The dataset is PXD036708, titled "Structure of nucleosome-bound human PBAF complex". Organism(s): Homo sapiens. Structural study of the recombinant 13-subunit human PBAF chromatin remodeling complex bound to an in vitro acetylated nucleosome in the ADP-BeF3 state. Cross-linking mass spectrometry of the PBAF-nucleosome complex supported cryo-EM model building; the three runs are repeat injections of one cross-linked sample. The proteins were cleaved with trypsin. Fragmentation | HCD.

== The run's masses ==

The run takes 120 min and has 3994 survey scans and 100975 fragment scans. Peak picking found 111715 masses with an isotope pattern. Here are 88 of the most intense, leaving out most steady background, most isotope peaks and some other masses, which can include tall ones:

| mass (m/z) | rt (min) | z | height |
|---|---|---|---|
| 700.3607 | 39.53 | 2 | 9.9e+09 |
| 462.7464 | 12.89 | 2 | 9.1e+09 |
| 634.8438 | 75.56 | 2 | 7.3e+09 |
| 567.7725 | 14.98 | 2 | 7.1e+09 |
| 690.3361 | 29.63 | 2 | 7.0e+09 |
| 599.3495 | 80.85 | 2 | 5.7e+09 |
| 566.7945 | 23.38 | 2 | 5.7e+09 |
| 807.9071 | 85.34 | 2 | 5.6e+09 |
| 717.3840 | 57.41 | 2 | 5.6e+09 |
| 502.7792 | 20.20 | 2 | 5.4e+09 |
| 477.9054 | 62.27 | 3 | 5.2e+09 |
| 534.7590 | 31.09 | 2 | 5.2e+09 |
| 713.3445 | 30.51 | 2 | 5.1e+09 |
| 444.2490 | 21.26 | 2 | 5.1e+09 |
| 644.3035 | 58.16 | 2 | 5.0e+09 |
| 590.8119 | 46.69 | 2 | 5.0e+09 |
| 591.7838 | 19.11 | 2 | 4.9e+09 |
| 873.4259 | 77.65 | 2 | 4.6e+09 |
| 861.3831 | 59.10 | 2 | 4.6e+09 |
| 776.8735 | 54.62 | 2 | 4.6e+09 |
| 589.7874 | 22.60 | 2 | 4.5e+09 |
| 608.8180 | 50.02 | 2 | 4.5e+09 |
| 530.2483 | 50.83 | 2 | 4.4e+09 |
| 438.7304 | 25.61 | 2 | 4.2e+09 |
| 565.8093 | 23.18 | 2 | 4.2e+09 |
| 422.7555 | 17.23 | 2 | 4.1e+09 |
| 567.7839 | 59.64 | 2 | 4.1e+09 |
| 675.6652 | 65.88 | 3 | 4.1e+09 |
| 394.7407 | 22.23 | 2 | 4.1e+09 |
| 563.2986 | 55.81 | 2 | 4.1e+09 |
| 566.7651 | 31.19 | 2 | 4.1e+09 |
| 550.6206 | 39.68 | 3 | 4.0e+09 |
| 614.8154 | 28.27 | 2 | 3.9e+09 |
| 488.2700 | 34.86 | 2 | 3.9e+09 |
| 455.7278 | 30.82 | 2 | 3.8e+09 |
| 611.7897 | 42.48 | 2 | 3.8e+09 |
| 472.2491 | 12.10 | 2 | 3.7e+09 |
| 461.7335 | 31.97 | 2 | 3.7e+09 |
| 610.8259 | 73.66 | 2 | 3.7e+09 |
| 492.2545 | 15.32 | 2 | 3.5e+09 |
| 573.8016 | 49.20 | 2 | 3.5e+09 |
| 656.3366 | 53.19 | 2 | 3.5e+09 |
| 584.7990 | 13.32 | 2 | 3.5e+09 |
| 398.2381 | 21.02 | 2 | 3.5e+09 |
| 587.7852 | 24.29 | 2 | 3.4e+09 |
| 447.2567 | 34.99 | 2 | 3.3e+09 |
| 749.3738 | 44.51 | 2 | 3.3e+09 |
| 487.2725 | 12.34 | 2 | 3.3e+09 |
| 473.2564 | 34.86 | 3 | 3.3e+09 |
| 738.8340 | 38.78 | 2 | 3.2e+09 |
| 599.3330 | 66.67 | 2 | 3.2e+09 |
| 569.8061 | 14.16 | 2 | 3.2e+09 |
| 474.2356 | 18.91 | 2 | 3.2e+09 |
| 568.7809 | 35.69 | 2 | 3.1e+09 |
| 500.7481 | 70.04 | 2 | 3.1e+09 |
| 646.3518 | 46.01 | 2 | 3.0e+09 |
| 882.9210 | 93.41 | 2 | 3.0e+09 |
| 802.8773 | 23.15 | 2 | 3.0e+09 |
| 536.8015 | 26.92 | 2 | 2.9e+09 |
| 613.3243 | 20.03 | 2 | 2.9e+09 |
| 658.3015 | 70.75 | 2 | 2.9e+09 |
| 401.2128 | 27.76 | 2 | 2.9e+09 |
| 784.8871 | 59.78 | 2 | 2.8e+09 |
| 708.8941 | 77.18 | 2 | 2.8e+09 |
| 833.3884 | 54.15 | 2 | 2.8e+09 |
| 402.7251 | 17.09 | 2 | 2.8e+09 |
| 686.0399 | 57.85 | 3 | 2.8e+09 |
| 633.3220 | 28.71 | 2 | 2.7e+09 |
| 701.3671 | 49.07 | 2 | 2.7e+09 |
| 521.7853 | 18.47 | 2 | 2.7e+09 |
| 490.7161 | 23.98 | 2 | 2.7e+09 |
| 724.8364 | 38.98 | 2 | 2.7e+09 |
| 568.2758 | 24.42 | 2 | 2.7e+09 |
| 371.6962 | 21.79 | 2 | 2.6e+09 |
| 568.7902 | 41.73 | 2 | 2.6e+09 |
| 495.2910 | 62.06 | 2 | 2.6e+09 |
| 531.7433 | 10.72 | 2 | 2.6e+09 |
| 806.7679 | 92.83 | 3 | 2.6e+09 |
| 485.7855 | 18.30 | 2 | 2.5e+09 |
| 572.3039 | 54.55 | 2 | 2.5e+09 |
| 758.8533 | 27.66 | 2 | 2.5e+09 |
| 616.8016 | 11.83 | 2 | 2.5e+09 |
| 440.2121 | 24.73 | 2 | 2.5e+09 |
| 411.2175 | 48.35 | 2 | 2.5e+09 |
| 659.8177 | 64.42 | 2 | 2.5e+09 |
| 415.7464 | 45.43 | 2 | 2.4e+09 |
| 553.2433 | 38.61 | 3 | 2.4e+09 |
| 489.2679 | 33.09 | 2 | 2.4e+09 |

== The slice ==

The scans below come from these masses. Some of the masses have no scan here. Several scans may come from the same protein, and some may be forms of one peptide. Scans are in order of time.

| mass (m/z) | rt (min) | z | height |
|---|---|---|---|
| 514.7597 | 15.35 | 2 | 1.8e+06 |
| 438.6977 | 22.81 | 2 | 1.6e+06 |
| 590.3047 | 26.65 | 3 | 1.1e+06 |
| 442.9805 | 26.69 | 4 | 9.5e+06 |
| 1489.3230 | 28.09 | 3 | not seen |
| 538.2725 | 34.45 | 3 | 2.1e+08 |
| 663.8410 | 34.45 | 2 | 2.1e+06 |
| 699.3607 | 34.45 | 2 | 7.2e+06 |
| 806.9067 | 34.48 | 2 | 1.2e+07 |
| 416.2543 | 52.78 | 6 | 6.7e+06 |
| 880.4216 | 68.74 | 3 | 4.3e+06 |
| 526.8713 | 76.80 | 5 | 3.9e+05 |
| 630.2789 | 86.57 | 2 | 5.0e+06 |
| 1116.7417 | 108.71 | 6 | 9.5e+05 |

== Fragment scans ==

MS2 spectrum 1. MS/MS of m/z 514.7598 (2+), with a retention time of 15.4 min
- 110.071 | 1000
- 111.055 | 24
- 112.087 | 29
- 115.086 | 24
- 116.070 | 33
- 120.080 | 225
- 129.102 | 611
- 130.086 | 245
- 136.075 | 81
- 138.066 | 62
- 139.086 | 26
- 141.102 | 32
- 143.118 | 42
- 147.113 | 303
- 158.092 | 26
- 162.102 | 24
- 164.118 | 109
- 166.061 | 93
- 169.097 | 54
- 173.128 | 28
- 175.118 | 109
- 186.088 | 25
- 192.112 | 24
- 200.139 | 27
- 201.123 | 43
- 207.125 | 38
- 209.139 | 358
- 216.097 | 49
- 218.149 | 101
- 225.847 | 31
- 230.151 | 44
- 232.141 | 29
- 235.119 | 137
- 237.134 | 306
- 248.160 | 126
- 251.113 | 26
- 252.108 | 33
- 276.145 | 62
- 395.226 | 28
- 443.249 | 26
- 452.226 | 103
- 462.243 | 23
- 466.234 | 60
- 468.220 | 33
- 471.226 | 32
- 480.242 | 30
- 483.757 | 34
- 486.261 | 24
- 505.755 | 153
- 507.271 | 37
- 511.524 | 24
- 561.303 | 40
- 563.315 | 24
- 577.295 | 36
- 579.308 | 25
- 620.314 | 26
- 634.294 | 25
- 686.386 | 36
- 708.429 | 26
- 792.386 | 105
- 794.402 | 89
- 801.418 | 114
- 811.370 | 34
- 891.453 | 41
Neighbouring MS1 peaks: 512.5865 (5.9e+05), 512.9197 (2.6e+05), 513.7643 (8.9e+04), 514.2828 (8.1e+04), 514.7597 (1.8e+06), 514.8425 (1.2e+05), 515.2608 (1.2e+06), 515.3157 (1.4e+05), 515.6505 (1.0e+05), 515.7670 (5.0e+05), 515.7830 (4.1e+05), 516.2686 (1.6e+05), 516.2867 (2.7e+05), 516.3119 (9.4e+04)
Plausible peptides:
  PHNTVFDAK | 0.99
From: Heat shock 70 kDa protein 6 (HSPA6, P17066) (or a close relative)
Annotated peaks:
H immonium: 110.071
F immonium: 120.080
y1-18: 129.102
y1-17: 130.086
y1: 147.113
y2-18: 200.139
y2-17: 201.123
a2: 207.125
internal NT: 216.097
y2: 218.149
b2: 235.119
internal HN: 252.108
internal HNTV: 452.226
y8^2: 466.234
y4: 480.242
precursor-18^2: 505.755
y5-18: 561.303
y5: 579.308
y7: 794.402
b7: 811.370

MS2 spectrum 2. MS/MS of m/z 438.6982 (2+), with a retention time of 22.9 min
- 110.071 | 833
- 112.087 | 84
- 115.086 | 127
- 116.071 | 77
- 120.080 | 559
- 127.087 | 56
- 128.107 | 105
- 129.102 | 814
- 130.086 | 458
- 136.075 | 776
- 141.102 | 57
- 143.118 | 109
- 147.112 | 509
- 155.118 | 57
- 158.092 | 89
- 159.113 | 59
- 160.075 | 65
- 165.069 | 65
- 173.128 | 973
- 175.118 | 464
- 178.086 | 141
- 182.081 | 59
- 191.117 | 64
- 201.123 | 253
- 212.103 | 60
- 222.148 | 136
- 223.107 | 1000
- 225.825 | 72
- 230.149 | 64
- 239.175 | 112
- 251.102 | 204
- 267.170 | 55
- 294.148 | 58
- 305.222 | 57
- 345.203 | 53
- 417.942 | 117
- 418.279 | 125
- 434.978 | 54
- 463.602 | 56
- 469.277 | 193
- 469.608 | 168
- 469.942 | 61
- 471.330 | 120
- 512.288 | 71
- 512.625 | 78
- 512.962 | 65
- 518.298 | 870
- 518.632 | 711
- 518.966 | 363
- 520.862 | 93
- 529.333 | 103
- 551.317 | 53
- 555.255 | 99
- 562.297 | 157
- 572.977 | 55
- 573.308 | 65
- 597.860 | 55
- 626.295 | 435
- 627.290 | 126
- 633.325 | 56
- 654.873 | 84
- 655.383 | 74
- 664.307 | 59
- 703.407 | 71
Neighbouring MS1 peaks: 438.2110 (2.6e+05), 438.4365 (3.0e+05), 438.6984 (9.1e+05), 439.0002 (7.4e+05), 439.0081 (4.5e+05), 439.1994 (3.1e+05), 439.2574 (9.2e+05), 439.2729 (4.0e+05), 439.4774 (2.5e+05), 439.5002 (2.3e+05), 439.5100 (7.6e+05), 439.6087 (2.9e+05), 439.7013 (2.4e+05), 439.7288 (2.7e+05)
Plausible peptides:
  YSANFM[Oxidation]K | 0.95
From: Zinc finger protein 548 (ZNF548, Q8NEK5)
Annotated peaks:
F immonium: 120.080
y1-18: 129.102
y1-17: 130.086
Y immonium: 136.075
y1: 147.112
a2: 223.107
y2-64: 230.149
b2: 251.102
y2: 294.148
y4: 555.255
y5-64: 562.297
y5: 626.295

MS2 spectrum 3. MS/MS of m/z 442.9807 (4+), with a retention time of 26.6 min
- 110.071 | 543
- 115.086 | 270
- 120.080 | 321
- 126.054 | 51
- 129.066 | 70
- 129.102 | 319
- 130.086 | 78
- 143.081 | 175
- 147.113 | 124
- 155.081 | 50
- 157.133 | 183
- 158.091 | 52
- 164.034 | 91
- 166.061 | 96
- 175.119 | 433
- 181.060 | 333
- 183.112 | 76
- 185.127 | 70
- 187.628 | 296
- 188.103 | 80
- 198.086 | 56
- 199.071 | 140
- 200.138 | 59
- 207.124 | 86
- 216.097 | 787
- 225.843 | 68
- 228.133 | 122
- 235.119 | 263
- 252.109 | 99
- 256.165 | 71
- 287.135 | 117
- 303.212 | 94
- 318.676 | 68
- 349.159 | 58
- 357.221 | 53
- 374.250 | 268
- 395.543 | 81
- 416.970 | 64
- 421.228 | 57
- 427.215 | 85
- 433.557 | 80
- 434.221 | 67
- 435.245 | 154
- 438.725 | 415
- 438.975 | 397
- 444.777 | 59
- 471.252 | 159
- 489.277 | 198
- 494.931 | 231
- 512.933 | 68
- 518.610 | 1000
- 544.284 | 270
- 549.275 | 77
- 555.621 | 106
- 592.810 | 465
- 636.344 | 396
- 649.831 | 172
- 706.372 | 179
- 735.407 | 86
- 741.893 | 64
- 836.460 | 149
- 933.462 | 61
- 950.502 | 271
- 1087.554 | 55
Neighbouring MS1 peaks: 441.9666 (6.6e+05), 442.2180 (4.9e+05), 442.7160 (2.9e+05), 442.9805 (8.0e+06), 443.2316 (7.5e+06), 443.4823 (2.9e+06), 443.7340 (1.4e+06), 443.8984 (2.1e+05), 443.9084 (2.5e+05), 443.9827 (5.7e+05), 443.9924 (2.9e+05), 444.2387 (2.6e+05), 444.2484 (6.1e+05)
Plausible peptides:
  SQAALNPHNTVFDAKR | 0.99
From: Heat shock 70 kDa protein 6 (HSPA6, P17066) (or a close relative)
Annotated peaks:
H immonium: 110.071
internal AA-28: 115.086
F immonium: 120.080
internal AA: 143.081
internal AL-28: 157.133
y1-17: 158.091
y1: 175.119
internal AL: 185.127
y3^2: 187.628
a2: 188.103
b2-18: 198.086
b2-17: 199.071
internal AK: 200.138
internal PH-28: 207.124
b2: 216.097
internal LN: 228.133
internal PH: 235.119
internal HN: 252.109
internal AAL: 256.165
b3: 287.135
y2: 303.212
y5^2: 318.676
internal NPH: 349.159
y3-17: 357.221
y3: 374.250
y10^3: 395.543
y11^3: 433.557
precursor-17^4: 438.725
precursor-17^4 isotope: 438.975
b5: 471.252
y4: 489.277
y13^3: 494.931
y14^3: 518.610
y9^2: 544.284
internal PHNTV: 549.275
y10^2: 592.810
y5: 636.344
y11^2: 649.831
y12^2: 706.372
y6: 735.407
y13^2: 741.893
y7: 836.460
y8: 950.502
y9: 1087.554

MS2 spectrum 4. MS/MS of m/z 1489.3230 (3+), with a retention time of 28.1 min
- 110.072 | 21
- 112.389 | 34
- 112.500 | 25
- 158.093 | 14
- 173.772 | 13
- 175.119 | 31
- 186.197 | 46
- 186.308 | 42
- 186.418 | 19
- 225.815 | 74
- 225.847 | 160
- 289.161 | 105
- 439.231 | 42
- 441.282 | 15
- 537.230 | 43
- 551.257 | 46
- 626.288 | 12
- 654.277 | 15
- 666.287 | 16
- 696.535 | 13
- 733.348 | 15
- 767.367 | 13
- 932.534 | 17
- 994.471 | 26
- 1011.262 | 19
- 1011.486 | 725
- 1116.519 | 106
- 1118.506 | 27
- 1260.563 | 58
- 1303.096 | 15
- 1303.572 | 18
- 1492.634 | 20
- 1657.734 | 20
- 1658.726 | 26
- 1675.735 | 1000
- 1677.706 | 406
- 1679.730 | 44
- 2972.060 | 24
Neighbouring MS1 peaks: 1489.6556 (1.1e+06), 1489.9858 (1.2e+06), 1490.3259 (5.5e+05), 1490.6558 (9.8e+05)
Plausible peptides: no reliable match

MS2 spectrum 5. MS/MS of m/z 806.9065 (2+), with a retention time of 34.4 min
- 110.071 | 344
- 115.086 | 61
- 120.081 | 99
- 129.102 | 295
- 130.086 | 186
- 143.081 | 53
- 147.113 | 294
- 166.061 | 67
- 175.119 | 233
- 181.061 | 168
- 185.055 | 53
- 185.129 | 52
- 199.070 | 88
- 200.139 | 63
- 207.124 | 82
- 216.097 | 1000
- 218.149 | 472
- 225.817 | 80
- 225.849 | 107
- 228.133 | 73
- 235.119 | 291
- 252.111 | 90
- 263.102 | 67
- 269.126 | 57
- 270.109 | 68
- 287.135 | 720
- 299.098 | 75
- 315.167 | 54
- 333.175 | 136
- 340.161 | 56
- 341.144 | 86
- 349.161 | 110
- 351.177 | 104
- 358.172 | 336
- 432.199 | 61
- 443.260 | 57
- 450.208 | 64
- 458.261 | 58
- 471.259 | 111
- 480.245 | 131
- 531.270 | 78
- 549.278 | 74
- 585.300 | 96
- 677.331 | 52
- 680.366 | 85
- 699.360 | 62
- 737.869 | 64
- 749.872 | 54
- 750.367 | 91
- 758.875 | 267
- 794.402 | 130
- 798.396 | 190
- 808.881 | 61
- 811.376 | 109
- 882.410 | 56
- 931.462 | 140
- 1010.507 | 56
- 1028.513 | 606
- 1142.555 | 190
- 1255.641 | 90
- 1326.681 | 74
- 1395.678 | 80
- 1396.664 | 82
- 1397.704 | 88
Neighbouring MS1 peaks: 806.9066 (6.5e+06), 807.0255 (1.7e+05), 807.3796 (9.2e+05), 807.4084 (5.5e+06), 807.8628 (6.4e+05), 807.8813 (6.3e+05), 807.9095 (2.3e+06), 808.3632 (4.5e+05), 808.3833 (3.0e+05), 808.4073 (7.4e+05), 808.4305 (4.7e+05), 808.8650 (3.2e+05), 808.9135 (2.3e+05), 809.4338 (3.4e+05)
Against scan 3, the neutral mass is about 156.10 Da lighter. Recurring here: scan 3's b2, b3 and b5. Shifted by that mass: scan 3's y2 to 147.113 (y1 here), y3 to 218.149 (y2 here), y4 to 333.175 (y3 here), y5 to 480.245 (y4 here), y7 to 680.366 (y6 here).
Plausible peptides:
  SQAALNPHNTVFDAK | 0.99
From: Heat shock 70 kDa protein 6 (HSPA6, P17066) (or a close relative)
Annotated peaks:
H immonium: 110.071
internal AA-28: 115.086
F immonium: 120.081
y1-18: 129.102
y1-17: 130.086
internal AA: 143.081
y1: 147.113
internal AL: 185.129
b2-17: 199.070
y2-18: 200.139
internal PH-28: 207.124
b2: 216.097
y2: 218.149
internal LN: 228.133
internal PH: 235.119
internal HN: 252.111
internal FD: 263.102
b3-18: 269.126
b3-17: 270.109
b3: 287.135
y3-18: 315.167
y3: 333.175
b4-18: 340.161
b4-17: 341.144
internal NPH: 349.161
b4: 358.172
a5: 443.260
internal PHNT: 450.208
b5: 471.259
y4: 480.245
internal PHNTV: 549.278
b6: 585.300
y6: 680.366
y13^2: 699.360
y7: 794.402
precursor-17^2: 798.396
y8: 931.462
y9-18: 1010.507
y9: 1028.513
y10: 1142.555
y11: 1255.641
y12: 1326.681
y13: 1397.704

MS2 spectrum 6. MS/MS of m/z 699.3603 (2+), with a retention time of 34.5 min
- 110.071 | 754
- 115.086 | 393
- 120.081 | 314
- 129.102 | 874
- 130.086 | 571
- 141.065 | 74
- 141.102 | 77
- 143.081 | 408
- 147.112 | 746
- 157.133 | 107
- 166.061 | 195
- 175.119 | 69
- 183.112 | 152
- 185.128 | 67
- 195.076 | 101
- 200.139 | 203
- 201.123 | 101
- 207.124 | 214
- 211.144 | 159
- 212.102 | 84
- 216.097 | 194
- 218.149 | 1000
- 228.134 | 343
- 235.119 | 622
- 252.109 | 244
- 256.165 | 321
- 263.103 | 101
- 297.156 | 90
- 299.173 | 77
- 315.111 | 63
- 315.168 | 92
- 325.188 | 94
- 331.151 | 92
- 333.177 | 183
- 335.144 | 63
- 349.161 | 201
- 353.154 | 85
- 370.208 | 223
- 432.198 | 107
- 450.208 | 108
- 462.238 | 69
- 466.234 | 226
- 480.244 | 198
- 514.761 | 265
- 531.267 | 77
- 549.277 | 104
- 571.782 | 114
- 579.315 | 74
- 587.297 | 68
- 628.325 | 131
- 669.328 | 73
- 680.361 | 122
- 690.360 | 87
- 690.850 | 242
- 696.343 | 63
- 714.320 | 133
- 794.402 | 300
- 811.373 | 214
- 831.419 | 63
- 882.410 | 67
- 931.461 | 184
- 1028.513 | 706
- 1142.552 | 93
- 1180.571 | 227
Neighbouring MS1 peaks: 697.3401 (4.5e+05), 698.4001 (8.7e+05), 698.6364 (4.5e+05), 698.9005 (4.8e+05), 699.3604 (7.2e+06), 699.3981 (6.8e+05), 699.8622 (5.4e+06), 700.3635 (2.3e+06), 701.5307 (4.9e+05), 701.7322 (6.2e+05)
Relative to scan 5, the neutral mass is about 215.09 Da lighter. Recurring here: scan 5's y2, y3, y4, y6, y7, y8, y9 and y10. Moved by the same mass: that scan's b4 to 143.081 (b2 here), b5 to 256.165 (b3 here), b6 to 370.208 (b4 here).
Plausible peptides:
  AALNPHNTVFDAK | 0.99
From: Heat shock 70 kDa protein 6 (HSPA6, P17066) (or a close relative)
Annotated peaks:
H immonium: 110.071
a2: 115.086
F immonium: 120.081
y1-18: 129.102
y1-17: 130.086
b2: 143.081
y1: 147.112
internal AL-28: 157.133
internal AL: 185.128
y2-18: 200.139
y2-17: 201.123
internal PH-28: 207.124
internal NP: 212.102
internal NT: 216.097
y2: 218.149
internal LN: 228.134
internal PH: 235.119
internal HN: 252.109
b3: 256.165
internal FD: 263.103
internal ALN: 299.173
y3-18: 315.168
internal LNP: 325.188
y3: 333.177
internal HNT-18: 335.144
internal NPH: 349.161
internal HNT: 353.154
b4: 370.208
internal PHNT: 450.208
y4-18: 462.238
y8^2: 466.234
y4: 480.244
y9^2: 514.761
internal PHNTV: 549.277
y10^2: 571.782
y5: 579.315
b6-17: 587.297
y11^2: 628.325
y6: 680.361
precursor-18^2: 690.360
precursor-17^2: 690.850
internal PHNTVF: 696.343
y7: 794.402
y8: 931.461
y9: 1028.513
y10: 1142.552
b11: 1180.571

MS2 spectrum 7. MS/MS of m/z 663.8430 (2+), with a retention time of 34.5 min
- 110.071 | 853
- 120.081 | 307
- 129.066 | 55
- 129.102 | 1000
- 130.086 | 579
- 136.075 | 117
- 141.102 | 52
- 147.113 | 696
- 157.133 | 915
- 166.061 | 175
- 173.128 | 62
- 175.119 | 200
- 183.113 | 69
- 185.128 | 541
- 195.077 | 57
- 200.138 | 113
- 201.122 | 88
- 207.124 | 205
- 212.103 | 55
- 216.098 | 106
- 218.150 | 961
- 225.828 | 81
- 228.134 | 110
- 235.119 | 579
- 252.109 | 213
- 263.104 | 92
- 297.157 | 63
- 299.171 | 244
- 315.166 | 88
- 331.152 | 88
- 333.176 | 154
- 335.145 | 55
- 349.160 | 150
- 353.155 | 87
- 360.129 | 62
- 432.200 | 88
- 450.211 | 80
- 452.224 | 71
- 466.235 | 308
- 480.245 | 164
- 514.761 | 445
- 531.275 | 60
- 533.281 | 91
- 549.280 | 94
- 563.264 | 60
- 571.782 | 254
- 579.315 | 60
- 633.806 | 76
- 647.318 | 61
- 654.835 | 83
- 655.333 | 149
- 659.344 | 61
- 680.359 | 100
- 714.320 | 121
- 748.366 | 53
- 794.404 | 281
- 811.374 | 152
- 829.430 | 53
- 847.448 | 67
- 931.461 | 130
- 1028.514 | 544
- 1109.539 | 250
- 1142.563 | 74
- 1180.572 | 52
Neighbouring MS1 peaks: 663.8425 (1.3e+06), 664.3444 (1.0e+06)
Relative to scan 6, this peptide measures about 71.03 Da lighter. The two peak together, so the shorter may have broken off the longer in the ion source. Recurring here: scan 6's y6, y7, y8, y8^2, y9, y9^2, y10 and y10^2. Shifted by that mass: that scan's b3 to 185.128 (b2 here), b4 to 299.171 (b3 here), b11 to 1109.539 (b10 here).
Plausible peptides:
  ALNPHNTVFDAK | 0.99
From: Heat shock 70 kDa protein 6 (HSPA6, P17066) (or a close relative)
Annotated peaks:
H immonium: 110.071
F immonium: 120.081
y1-18: 129.102
y1-17: 130.086
y1: 147.113
a2: 157.133
b2: 185.128
y2-18: 200.138
y2-17: 201.122
internal PH-28: 207.124
internal NP: 212.103
internal NT: 216.098
y2: 218.150
internal LN: 228.134
internal PH: 235.119
internal HN: 252.109
internal FD: 263.104
b3: 299.171
y3-18: 315.166
y3: 333.176
internal HNT-18: 335.145
internal NPH: 349.160
internal HNT: 353.155
internal PHNT: 450.211
internal HNTV: 452.224
y8^2: 466.235
y4: 480.245
y9^2: 514.761
b5: 533.281
internal PHNTV: 549.280
y10-17^2: 563.264
y10^2: 571.782
y5: 579.315
precursor-18^2: 654.835
precursor-17^2: 655.333
y6: 680.359
b7: 748.366
y7: 794.404
b8-18: 829.430
b8: 847.448
y8: 931.461
y9: 1028.514
b10: 1109.539
y10: 1142.563
b11: 1180.572

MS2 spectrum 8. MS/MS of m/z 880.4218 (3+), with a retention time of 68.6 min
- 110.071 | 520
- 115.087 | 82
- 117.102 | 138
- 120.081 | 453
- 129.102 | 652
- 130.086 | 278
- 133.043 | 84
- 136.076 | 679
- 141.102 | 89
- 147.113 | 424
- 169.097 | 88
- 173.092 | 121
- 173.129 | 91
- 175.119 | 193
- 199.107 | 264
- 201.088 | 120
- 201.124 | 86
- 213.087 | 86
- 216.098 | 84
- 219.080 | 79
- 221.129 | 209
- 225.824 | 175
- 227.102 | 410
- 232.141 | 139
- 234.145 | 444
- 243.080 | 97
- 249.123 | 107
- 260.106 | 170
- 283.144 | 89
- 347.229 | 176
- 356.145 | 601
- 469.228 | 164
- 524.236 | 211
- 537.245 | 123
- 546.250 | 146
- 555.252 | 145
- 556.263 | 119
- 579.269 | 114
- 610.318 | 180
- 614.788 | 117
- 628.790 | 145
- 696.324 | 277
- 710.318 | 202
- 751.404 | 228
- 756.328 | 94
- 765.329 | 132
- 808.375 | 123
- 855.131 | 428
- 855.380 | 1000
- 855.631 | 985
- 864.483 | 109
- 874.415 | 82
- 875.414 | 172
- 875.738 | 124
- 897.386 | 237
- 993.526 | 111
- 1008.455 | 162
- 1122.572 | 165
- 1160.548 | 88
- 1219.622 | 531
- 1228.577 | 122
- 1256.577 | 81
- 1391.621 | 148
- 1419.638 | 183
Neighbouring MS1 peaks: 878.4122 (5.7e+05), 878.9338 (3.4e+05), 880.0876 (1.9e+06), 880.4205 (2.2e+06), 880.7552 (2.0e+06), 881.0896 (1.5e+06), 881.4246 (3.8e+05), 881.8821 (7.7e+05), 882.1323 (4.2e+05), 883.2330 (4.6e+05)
Plausible peptides:
  VC[Carbamidomethyl]YRGEDKTFYPEEISSMVLSK selected as M+1 | 0.99
From: Heat shock 70 kDa protein 6 (HSPA6, P17066) (or a close relative)
Annotated peaks:
F immonium: 120.081
y1-18: 129.102
y1-17: 130.086
C(cam) immonium: 133.043
Y immonium: 136.076
y1: 147.113
y2: 234.145
b2: 260.106
y3: 347.229
internal PEE: 356.145
internal PEEI: 469.228
b9-18^2: 546.250
b9^2: 555.252
internal PEEIS: 556.263
b4: 579.269
y11^2: 610.318
b10^2: 628.790
b11^2: 710.318
y7: 751.404
b6: 765.329
y8: 864.483
precursor-17^3: 874.415
y9: 993.526
b8: 1008.455
y10: 1122.572
y11: 1219.622
a10: 1228.577
b10: 1256.577
b11: 1419.638

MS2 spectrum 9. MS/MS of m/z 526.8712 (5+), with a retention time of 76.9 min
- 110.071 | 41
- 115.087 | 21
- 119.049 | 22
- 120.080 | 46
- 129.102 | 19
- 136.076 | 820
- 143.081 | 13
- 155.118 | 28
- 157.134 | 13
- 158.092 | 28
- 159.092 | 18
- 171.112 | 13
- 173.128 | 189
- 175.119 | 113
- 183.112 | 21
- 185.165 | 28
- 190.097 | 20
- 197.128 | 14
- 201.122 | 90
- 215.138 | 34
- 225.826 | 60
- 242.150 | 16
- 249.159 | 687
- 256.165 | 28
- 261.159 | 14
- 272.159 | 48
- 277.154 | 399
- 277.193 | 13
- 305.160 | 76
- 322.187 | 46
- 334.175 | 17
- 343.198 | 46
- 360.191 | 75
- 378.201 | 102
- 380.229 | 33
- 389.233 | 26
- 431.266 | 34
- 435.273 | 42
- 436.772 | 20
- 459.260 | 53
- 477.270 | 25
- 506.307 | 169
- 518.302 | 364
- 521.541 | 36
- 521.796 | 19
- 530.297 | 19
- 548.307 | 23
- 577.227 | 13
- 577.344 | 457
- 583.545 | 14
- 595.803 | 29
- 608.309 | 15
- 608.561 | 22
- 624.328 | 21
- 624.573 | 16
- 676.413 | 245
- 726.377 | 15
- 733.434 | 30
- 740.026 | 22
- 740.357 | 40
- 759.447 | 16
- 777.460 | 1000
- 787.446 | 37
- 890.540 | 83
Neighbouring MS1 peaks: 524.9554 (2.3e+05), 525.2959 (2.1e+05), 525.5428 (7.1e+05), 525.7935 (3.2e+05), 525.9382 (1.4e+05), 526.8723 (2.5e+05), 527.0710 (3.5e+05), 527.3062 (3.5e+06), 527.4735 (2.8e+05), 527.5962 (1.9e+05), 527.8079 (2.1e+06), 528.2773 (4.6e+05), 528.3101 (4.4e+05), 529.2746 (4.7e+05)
Plausible peptides: unassigned
Several fragments fit a peptide of similar m/z: YLTVAAIFR [z=2] - y1 175.119, b2 277.154, y2 322.187, b3 378.201, y3 435.273, b4 477.270, y4 506.307, b5 548.307, y5 577.344, y6 676.413, y7 777.460, y8 890.540

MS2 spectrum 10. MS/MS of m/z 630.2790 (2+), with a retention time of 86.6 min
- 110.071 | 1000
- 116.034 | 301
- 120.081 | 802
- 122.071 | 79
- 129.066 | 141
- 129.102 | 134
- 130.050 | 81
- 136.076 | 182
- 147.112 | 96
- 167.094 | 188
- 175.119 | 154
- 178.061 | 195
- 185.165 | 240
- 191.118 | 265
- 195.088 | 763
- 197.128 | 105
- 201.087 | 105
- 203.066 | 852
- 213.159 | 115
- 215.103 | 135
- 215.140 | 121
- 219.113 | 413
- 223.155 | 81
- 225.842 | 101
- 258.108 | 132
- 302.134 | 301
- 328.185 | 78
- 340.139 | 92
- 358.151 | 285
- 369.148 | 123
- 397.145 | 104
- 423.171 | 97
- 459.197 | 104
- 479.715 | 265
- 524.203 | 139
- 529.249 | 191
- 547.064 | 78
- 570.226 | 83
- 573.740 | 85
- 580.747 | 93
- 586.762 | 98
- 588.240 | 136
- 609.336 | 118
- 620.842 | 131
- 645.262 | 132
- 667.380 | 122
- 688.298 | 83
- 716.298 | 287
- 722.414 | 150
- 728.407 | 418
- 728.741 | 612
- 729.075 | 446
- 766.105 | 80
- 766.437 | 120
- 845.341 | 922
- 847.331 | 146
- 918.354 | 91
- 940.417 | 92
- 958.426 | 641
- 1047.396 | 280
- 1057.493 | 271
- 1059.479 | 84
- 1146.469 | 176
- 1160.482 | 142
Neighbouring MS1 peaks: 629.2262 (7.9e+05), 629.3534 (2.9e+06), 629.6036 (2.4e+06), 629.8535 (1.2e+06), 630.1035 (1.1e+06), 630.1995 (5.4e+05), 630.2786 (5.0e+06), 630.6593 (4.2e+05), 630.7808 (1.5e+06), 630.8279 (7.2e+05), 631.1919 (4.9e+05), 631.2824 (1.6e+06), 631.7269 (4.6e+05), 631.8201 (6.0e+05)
Plausible peptides:
  VLDSYGDD[Carbamidomethyl]YR | 0.25
  VLDSYGD[Carbamidomethyl]DYR | 0.20
From: TCF3 fusion partner (TFPT, P0C1Z6), if the peptide is right
Annotated peaks for the first candidate:
Y immonium: 136.076
y1: 175.119
a2: 185.165
b2: 213.159
b3: 328.185
y6^2: 423.171
y8^2: 524.203
y9^2: 580.747
y6: 845.341
y8: 1047.396
y9: 1160.482

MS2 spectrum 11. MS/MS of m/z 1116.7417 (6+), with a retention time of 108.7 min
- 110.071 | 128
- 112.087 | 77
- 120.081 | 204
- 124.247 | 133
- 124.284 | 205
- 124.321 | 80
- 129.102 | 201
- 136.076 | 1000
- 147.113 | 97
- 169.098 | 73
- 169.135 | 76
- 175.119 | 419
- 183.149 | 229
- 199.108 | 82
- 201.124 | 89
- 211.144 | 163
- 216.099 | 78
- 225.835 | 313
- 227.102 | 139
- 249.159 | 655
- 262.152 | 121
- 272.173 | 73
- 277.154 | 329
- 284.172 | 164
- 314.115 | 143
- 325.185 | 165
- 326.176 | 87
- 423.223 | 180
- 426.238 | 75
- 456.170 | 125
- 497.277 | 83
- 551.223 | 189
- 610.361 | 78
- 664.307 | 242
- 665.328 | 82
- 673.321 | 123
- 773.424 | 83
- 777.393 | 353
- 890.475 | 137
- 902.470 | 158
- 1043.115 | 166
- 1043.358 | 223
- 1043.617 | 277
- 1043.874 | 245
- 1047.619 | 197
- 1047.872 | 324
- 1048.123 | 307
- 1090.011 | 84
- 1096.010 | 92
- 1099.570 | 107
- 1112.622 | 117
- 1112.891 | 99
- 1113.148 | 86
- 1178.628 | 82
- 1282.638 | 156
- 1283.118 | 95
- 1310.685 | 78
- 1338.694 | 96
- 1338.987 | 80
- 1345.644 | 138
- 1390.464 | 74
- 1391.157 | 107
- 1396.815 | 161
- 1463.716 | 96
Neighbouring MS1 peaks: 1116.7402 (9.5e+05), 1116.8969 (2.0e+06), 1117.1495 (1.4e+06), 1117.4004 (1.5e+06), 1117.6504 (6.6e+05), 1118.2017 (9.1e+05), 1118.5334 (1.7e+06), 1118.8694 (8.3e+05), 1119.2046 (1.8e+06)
Plausible peptides: not identified

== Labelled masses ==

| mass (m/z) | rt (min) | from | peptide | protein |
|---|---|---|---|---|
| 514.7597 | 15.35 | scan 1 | PHNTVFDAK | HSPA6 (or a close relative) |
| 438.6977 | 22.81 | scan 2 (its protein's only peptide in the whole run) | YSANFM[Oxidation]K | ZNF548 (rests on one peptide) |
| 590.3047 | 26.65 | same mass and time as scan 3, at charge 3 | SQAALNPHNTVFDAKR | HSPA6 (or a close relative) |
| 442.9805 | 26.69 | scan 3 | SQAALNPHNTVFDAKR | HSPA6 (or a close relative) |
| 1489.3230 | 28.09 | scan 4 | unknown | - |
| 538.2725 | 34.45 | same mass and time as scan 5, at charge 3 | SQAALNPHNTVFDAK | HSPA6 (or a close relative) |
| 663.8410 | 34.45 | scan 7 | ALNPHNTVFDAK | HSPA6 (or a close relative) |
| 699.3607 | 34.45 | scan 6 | AALNPHNTVFDAK | HSPA6 (or a close relative) |
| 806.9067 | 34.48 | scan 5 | SQAALNPHNTVFDAK | HSPA6 (or a close relative) |
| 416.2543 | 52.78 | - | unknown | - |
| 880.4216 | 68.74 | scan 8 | VC[Carbamidomethyl]YRGEDKTFYPEEISSMVLSK selected as M+1 | HSPA6 (or a close relative) |
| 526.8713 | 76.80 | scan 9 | unknown | - |
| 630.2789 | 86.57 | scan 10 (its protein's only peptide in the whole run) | VLDSYGDD[Carbamidomethyl]YR (only a guess) | TFPT, if the peptide is right (rests on one peptide) |
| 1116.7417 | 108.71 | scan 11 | unknown | - |

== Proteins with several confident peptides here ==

- Scans 1, 3, 5, 6, 7 and 8: 6 peptides of Heat shock 70 kDa protein 6 (HSPA6, P17066). These scans cover residues 59-74 and 107-128 of its 643 residues. Each could also come from a close relative.